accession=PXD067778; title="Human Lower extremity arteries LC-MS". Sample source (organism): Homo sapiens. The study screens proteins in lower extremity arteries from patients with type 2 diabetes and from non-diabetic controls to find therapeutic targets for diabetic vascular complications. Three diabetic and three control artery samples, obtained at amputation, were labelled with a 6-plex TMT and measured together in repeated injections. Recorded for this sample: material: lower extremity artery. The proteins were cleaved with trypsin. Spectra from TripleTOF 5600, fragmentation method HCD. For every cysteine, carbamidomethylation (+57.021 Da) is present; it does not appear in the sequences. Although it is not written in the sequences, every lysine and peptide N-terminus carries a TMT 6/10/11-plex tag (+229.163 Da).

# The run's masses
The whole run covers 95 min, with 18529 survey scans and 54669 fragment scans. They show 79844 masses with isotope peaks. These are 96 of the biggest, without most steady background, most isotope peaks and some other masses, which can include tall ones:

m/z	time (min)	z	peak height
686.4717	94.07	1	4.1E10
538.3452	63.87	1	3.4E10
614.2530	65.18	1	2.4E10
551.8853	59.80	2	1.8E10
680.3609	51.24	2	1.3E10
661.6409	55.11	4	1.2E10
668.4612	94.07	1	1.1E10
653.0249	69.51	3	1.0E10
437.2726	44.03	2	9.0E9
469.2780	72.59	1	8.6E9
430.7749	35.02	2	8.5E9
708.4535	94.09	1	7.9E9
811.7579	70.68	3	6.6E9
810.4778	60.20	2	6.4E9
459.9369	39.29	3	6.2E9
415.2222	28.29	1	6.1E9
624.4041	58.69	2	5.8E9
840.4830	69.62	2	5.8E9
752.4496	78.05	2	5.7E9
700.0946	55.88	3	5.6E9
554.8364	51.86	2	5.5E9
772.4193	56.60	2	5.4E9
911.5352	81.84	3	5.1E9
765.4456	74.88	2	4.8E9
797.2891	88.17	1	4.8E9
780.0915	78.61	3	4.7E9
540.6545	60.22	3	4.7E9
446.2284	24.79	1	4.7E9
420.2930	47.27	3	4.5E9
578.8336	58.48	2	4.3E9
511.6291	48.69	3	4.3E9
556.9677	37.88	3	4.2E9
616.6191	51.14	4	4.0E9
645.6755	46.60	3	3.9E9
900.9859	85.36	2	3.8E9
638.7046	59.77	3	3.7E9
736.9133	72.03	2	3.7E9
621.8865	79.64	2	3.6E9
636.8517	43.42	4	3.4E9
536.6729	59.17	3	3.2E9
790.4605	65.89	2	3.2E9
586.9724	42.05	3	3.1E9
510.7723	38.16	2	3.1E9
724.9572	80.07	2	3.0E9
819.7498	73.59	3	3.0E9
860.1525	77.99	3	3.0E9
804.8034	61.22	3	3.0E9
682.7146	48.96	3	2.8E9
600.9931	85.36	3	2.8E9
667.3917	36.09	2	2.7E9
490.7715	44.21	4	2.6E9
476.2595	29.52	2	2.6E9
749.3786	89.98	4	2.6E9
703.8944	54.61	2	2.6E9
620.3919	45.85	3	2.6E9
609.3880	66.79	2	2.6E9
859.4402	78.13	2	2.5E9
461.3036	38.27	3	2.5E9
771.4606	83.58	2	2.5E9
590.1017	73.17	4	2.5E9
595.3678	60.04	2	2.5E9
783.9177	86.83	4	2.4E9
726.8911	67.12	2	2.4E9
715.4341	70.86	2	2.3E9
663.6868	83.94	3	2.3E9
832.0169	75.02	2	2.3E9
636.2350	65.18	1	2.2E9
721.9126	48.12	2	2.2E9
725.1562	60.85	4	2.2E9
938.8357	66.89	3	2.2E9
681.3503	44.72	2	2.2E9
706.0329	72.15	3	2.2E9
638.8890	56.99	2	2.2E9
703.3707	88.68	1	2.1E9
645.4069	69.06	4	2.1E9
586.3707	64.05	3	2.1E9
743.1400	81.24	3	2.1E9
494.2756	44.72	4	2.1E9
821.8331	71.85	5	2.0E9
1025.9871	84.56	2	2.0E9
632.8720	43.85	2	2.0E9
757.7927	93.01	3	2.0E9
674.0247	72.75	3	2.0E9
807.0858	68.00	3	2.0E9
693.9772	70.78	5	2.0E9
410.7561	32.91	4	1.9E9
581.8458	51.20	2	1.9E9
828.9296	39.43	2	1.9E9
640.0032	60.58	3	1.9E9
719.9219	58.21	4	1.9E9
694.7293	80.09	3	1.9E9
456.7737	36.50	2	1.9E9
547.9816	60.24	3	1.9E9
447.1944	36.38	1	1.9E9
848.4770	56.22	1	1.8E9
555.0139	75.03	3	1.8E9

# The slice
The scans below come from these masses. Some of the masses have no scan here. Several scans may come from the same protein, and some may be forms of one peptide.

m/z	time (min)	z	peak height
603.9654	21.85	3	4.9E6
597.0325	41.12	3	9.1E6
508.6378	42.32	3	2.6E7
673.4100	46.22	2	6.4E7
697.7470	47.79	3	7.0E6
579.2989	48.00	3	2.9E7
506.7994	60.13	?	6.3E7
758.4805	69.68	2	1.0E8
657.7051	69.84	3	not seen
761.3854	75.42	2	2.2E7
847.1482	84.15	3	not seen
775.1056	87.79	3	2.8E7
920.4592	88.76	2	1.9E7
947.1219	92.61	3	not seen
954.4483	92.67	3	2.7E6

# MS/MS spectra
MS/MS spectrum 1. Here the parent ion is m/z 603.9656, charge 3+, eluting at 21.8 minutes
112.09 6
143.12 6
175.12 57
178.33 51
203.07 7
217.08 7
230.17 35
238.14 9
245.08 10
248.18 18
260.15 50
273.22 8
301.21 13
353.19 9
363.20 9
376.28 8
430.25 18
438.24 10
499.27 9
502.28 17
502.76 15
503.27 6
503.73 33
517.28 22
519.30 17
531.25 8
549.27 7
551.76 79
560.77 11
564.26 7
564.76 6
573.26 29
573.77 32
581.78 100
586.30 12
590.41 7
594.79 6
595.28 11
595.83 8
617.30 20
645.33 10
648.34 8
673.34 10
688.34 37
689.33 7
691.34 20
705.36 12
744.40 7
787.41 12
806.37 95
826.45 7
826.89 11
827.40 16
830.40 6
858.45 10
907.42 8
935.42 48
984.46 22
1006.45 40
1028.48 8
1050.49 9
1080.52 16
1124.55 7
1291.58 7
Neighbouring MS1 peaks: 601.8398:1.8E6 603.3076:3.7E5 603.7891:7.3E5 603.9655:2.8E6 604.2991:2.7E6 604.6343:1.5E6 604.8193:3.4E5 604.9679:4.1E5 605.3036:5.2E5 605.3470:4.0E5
Candidate: AESSSDEAVADTSRR, probability 0.99
Source protein: Laminin subunit alpha-4 (LAMA4, Q16363)
Ions assigned:
mz,ion
112.09,immonium R-NH3
175.12,y_1
203.07,SD internal
217.08,ES internal
230.17,intact tag
245.08,DE internal
260.15,y_4 2+
273.22,a_1
301.21,b_1
353.19,y_6 2+
430.25,b_2
438.24,y_8 2+
499.27,b_3-H2O
502.28,y_4-NH3
502.76,y_9 2+
517.28,b_3
519.30,y_4
551.76,y_10-NH3 2+
586.30,b_4-H2O
594.79,y_11-H2O 2+
595.28,y_11-NH3 2+
617.30,y_5-NH3
673.34,b_5-H2O
688.34,y_6-NH3
691.34,b_5
705.36,y_6
787.41,y_7-NH3
806.37,b_6
858.45,y_8-NH3
907.42,a_7
935.42,b_7
1006.45,b_8
1291.58,b_11

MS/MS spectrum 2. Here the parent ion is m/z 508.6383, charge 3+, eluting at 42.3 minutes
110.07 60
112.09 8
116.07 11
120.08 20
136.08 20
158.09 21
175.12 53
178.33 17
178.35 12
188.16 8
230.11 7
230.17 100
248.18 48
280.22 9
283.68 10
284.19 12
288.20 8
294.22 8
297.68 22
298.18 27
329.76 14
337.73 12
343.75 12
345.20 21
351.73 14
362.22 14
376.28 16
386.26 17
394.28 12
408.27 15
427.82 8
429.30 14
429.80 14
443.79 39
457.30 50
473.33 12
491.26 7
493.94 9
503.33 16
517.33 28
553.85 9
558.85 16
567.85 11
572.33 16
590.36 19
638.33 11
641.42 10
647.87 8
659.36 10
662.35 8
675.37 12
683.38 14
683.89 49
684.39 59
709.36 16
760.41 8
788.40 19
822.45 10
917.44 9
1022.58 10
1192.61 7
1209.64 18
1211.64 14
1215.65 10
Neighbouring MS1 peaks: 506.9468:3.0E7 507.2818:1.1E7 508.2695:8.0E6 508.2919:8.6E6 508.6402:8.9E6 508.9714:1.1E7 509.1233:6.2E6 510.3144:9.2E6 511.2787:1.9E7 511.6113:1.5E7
Candidate: DKLAFTQSR, probability 0.99
Source protein: Laminin subunit alpha-4 (LAMA4, Q16363)
Ions assigned:
mz,ion
112.09,immonium R-NH3
120.08,immonium F
158.09,y_1-NH3
175.12,y_1
230.17,intact tag
345.20,b_1
351.73,b_2 2+
408.27,b_3 2+
443.79,b_4 2+
491.26,y_4
517.33,b_5 2+
558.85,b_6-H2O 2+
567.85,b_6 2+
590.36,y_8 2+
638.33,y_5
709.36,y_6
822.45,y_7

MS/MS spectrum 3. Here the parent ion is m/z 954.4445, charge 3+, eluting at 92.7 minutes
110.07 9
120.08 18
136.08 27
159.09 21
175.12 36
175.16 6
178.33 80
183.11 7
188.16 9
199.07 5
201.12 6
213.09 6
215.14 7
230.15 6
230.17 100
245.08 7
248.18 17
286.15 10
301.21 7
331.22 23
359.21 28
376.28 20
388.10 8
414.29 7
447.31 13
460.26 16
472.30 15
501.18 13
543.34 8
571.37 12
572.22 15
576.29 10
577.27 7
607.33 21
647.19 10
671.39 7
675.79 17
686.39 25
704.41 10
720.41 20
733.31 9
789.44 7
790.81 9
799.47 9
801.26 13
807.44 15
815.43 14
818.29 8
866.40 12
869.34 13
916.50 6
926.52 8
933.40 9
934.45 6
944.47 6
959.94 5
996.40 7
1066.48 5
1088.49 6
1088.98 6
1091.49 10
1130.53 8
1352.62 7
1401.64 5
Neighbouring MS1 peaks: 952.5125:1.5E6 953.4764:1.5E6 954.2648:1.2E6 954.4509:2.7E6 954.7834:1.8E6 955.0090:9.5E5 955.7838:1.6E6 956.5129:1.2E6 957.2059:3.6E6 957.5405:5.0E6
Candidate: ELVDEEADEAYELLSQAESWQR plus a sodium ion in place of a proton (+21.982 Da), site not determined, probability 0.40
Source protein: Laminin subunit alpha-4 (LAMA4, Q16363), if the peptide is right
Ions assigned:
mz,ion
136.08,immonium Y
159.09,immonium W
175.12,y_1
230.17,intact tag
286.15,y_2-NH3
331.22,a_1
359.21,b_1
472.30,b_2
571.37,b_3
576.29,y_4
686.39,b_4
815.43,b_5
866.40,y_14 2+
944.47,b_6
1088.49,y_18 2+
1130.53,b_8
1352.62,b_10

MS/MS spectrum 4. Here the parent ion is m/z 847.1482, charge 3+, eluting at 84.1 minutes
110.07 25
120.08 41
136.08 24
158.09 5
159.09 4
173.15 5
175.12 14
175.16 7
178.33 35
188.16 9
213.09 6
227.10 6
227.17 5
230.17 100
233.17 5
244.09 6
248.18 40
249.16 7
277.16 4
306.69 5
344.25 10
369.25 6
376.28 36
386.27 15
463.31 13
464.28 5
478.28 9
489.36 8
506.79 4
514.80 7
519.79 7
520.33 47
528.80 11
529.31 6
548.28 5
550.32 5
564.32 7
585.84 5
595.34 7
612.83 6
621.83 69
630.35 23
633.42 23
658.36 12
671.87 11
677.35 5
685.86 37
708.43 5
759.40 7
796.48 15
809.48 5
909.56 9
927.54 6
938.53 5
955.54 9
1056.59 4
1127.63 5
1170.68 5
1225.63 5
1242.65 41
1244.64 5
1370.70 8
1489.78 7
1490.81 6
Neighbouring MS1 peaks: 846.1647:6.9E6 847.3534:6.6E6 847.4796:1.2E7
Candidate: RPELTETADQFILYLGSK, probability 0.99
Source protein: Laminin subunit alpha-4 (LAMA4, Q16363)
Ions assigned:
mz,ion
120.08,immonium F
136.08,immonium Y
227.10,PE internal
227.17,IL internal
230.17,intact tag
244.09,DQ internal
249.16,LY-CO internal
277.16,LY internal
306.69,b_3 2+
376.28,y_1
386.27,b_1
463.31,y_2
478.28,b_6 2+
519.79,b_7-H2O 2+
520.33,y_3
528.80,b_7 2+
564.32,b_8 2+
595.34,b_3-NH3
612.83,b_9-H2O 2+
621.83,b_9 2+
633.42,y_4
677.35,b_10-NH3 2+
685.86,b_10 2+
708.43,b_4-NH3
759.40,b_11 2+
796.48,y_5
809.48,b_5-NH3
909.56,y_6
955.54,b_6
1056.59,b_7
1127.63,b_8
1225.63,b_9-NH3
1242.65,b_9

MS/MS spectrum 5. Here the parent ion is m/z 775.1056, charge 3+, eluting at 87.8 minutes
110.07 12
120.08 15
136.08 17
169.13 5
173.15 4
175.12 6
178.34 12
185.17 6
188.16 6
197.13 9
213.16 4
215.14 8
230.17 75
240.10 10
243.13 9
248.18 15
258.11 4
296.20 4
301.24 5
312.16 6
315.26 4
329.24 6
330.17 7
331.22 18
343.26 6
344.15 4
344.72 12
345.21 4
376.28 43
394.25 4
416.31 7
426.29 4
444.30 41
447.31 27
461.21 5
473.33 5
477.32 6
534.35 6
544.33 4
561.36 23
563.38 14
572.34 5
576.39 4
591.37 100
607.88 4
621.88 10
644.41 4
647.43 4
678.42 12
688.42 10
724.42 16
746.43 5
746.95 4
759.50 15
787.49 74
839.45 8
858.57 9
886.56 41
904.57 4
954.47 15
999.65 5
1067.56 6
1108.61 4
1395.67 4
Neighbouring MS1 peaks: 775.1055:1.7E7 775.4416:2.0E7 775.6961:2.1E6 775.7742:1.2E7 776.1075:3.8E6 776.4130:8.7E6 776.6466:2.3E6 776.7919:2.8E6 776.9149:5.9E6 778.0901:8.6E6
Candidate: TLFPVVLEQLDDYNAK, probability 0.99
Source protein: Laminin subunit alpha-4 (LAMA4, Q16363)
Ions assigned:
mz,ion
120.08,immonium F
136.08,immonium Y
169.13,PV-CO internal
185.17,VL-CO internal
197.13,PV internal
213.16,VL internal
215.14,LE-CO internal
230.17,intact tag
240.10,EQ-H2O internal
243.13,LE internal
258.11,EQ internal
296.20,PVV internal
331.22,b_1
344.15,LDD internal
376.28,y_1
416.31,a_2
426.29,b_2-H2O
444.30,b_2
447.31,y_2
544.33,y_3-NH3
561.36,y_3
563.38,a_3
591.37,b_3
688.42,b_4
724.42,y_4
759.50,a_5
787.49,b_5
839.45,y_5
858.57,a_6
886.56,b_6
954.47,y_6
999.65,b_7
1067.56,y_7

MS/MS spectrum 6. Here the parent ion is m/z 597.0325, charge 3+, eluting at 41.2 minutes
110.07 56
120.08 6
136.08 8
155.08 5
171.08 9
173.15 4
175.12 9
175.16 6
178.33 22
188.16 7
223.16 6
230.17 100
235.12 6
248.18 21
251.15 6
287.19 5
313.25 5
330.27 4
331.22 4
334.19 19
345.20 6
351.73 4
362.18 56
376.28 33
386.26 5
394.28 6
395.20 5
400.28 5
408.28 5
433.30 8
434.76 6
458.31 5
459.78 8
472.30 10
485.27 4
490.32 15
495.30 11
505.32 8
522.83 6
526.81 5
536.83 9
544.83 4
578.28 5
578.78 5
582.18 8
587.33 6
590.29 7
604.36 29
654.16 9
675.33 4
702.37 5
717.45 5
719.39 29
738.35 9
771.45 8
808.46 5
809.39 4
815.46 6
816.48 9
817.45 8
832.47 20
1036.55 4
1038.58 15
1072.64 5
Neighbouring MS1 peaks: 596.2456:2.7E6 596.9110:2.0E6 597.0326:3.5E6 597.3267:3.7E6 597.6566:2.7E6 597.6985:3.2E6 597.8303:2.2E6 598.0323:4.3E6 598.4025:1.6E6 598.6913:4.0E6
Candidate: DKIQEINNK, probability 0.99
Source protein: Laminin subunit alpha-4 (LAMA4, Q16363)
Ions assigned:
mz,ion
230.17,intact tag
345.20,b_1
351.73,b_2 2+
376.28,y_1
408.28,b_3 2+
472.30,b_4 2+
490.32,y_2
536.83,b_5 2+
587.33,y_3-NH3
604.36,y_3
717.45,y_4
1072.64,b_5

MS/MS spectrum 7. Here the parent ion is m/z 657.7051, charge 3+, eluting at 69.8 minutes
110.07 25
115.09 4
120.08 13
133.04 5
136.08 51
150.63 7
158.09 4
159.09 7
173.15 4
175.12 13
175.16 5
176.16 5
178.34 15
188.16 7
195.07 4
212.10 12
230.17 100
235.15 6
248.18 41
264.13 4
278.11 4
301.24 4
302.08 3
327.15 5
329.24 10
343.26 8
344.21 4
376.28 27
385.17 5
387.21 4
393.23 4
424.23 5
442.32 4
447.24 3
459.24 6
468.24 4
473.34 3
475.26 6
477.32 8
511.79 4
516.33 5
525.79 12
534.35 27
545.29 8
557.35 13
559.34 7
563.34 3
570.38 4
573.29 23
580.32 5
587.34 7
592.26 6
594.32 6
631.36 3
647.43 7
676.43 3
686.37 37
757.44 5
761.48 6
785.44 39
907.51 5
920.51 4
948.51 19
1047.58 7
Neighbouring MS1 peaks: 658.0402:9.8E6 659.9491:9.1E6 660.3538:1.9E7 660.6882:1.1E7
Candidate: NDNLVYVYNLGTK, probability 0.99
Source protein: Laminin subunit alpha-4 (LAMA4, Q16363)
Ions assigned:
mz,ion
136.08,immonium Y
230.17,intact tag
344.21,b_1
376.28,y_1
459.24,b_2
477.32,y_2
516.33,y_3-H2O
534.35,y_3
545.29,a_3
573.29,b_3
647.43,y_4
686.37,b_4
757.44,a_5
761.48,y_5
785.44,b_5
907.51,y_6-NH3
920.51,a_6
948.51,b_6
1047.58,b_7

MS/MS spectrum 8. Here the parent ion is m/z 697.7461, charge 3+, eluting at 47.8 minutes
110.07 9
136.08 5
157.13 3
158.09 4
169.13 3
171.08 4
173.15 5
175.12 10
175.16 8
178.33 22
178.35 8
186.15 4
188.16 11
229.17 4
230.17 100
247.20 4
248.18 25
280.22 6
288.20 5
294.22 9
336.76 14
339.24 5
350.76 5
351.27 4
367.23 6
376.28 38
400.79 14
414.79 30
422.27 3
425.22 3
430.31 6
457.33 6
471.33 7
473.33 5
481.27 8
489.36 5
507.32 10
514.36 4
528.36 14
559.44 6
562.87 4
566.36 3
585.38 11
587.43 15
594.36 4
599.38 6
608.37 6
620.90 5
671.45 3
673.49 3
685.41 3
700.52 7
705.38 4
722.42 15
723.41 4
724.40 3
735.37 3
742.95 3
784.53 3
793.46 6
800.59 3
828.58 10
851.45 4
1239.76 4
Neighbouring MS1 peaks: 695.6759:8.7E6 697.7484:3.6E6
Candidate: KIQINNAENTMK, probability 0.99
Source protein: Laminin subunit alpha-4 (LAMA4, Q16363)
Ions assigned:
mz,ion
230.17,intact tag
294.22,b_1 2+
350.76,b_2 2+
376.28,y_1
414.79,b_3 2+
471.33,b_4 2+
507.32,y_2
528.36,b_5 2+
559.44,a_1
585.38,b_6 2+
587.43,b_1
608.37,y_3
620.90,b_7 2+
685.41,b_8 2+
700.52,b_2
705.38,y_4-NH3
722.42,y_4
828.58,b_3
851.45,y_5

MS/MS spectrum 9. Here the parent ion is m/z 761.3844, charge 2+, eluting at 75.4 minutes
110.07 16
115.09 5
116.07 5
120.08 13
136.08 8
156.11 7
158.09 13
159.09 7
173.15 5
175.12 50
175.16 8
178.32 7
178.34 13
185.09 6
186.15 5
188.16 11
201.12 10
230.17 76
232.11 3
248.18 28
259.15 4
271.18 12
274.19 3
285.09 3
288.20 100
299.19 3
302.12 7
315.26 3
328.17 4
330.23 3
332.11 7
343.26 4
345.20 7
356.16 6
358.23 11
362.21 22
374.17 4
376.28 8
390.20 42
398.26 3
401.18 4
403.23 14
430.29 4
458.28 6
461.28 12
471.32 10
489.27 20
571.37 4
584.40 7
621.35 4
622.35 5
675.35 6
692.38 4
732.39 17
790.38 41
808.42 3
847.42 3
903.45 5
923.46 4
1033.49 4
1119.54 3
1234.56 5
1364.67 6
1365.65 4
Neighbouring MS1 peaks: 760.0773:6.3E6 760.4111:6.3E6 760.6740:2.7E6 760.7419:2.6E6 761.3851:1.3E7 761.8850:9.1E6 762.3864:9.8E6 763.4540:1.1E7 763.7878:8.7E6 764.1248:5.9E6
Candidate: CVWDLTDDLR, probability 0.99
Source protein: Laminin subunit alpha-4 (LAMA4, Q16363)
Ions assigned:
mz,ion
158.09,y_1-NH3
159.09,immonium W
175.12,y_1
230.17,intact tag
271.18,y_2-NH3
288.20,y_2
302.12,WD internal
332.11,TDD internal
362.21,a_1
390.20,b_1
401.18,VWD internal
403.23,y_3
461.28,a_2
489.27,b_2
675.35,b_3
732.39,y_6
790.38,b_4
847.42,y_7
903.45,b_5
1033.49,y_8
1119.54,b_7
1234.56,b_8

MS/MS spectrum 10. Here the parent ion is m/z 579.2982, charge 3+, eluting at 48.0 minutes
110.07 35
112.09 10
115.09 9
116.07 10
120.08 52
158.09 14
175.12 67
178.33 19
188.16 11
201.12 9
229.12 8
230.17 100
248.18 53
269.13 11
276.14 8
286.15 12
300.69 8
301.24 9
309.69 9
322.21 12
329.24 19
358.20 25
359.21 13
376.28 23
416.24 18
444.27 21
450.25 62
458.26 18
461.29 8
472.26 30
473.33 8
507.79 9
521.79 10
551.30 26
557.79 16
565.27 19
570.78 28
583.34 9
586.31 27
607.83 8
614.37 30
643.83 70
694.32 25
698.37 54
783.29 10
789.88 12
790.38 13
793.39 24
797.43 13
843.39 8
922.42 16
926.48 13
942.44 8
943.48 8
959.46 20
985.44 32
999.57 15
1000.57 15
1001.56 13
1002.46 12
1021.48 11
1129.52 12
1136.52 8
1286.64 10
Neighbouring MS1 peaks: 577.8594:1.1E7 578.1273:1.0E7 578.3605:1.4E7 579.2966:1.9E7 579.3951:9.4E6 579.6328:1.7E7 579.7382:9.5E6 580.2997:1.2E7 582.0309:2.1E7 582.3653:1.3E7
Candidate: VDRDVEVEDFQR, probability 0.99
Source protein: Laminin subunit alpha-4 (LAMA4, Q16363)
Ions assigned:
mz,ion
112.09,immonium R-NH3
120.08,immonium F
158.09,y_1-NH3
175.12,y_1
201.12,VE-CO internal
229.12,VE internal
230.17,intact tag
276.14,FQ internal
286.15,y_2-NH3
300.69,b_3 2+
301.24,a_1
329.24,b_1
358.20,b_4 2+
444.27,b_2
450.25,y_3
472.26,b_6 2+
521.79,b_7 2+
565.27,y_4
583.34,b_3-NH3
586.31,b_8 2+
643.83,b_9 2+
694.32,y_5
698.37,b_4-NH3
793.39,y_6
797.43,b_5-NH3
922.42,y_7
926.48,b_6-NH3
1136.52,y_9
1286.64,b_9

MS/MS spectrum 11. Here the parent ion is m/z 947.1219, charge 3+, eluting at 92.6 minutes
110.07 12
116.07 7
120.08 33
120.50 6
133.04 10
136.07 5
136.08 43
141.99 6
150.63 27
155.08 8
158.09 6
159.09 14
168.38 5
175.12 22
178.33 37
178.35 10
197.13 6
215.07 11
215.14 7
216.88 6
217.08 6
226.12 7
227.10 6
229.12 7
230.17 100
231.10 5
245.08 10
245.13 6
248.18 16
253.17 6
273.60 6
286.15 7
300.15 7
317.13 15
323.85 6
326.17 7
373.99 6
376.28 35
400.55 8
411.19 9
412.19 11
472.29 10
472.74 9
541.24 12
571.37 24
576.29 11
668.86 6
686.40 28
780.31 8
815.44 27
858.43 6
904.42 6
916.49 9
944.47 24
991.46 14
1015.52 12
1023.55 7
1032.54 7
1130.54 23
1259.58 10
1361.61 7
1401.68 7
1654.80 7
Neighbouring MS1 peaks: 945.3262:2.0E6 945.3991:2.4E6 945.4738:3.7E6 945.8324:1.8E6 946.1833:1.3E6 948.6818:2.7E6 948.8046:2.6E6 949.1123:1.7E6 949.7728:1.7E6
Candidate: ELVDEEADEAYELLSQAESWQR, probability 0.99
Source protein: Laminin subunit alpha-4 (LAMA4, Q16363)
Ions assigned:
mz,ion
136.08,immonium Y
158.09,y_1-NH3
159.09,immonium W
175.12,y_1
230.17,intact tag
245.13,y_3 2+
286.15,y_2-NH3
472.29,b_2
571.37,b_3
576.29,y_4
686.40,b_4
815.44,b_5
904.42,y_7
944.47,b_6
991.46,y_8
1015.52,b_7
1130.54,b_8
1259.58,b_9

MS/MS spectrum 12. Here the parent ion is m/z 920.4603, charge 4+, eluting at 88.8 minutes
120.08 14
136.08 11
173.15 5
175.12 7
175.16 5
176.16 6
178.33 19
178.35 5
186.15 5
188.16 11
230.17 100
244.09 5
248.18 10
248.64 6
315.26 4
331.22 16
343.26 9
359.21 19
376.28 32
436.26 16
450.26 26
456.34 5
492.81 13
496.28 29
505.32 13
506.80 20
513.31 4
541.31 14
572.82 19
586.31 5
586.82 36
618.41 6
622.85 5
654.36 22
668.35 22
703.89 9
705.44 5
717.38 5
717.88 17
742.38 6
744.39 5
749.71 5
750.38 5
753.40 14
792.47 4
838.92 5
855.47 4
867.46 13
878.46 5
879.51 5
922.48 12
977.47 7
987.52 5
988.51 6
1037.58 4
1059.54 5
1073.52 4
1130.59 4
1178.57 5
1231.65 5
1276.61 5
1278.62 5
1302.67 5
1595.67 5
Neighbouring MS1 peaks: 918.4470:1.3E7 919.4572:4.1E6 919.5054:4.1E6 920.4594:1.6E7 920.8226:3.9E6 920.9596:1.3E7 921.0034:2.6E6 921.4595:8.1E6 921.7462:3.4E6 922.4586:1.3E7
Candidate: no confident match

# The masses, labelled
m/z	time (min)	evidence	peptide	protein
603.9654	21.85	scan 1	AESSSDEAVADTSRR	LAMA4
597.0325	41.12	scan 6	DKIQEINNK	LAMA4
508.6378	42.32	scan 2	DKLAFTQSR	LAMA4
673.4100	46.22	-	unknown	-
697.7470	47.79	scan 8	KIQINNAENTMK	LAMA4
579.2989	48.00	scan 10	VDRDVEVEDFQR	LAMA4
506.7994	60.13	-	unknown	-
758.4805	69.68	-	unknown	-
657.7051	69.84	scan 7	NDNLVYVYNLGTK	LAMA4
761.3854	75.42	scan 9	CVWDLTDDLR	LAMA4
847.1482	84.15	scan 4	RPELTETADQFILYLGSK	LAMA4
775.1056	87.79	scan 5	TLFPVVLEQLDDYNAK	LAMA4
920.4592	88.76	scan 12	unknown	-
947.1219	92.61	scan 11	ELVDEEADEAYELLSQAESWQR	LAMA4
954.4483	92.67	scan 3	ELVDEEADEAYELLSQAESWQR, carrying a sodium ion in place of a proton (+21.982 Da) at an undetermined site (only a guess)	LAMA4, if the peptide is right

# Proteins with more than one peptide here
- Scans 1, 2, 4, 5, 6, 7, 8, 9, 10 and 11: 10 peptides of Laminin subunit alpha-4 (LAMA4, Q16363). These scans cover residues 276-285, 336-347, 393-401, 441-462, 469-484, 683-697, 871-888, 901-913, 1038-1046 and 1379-1390 of its 1823 residues. Scan 3 may belong here too.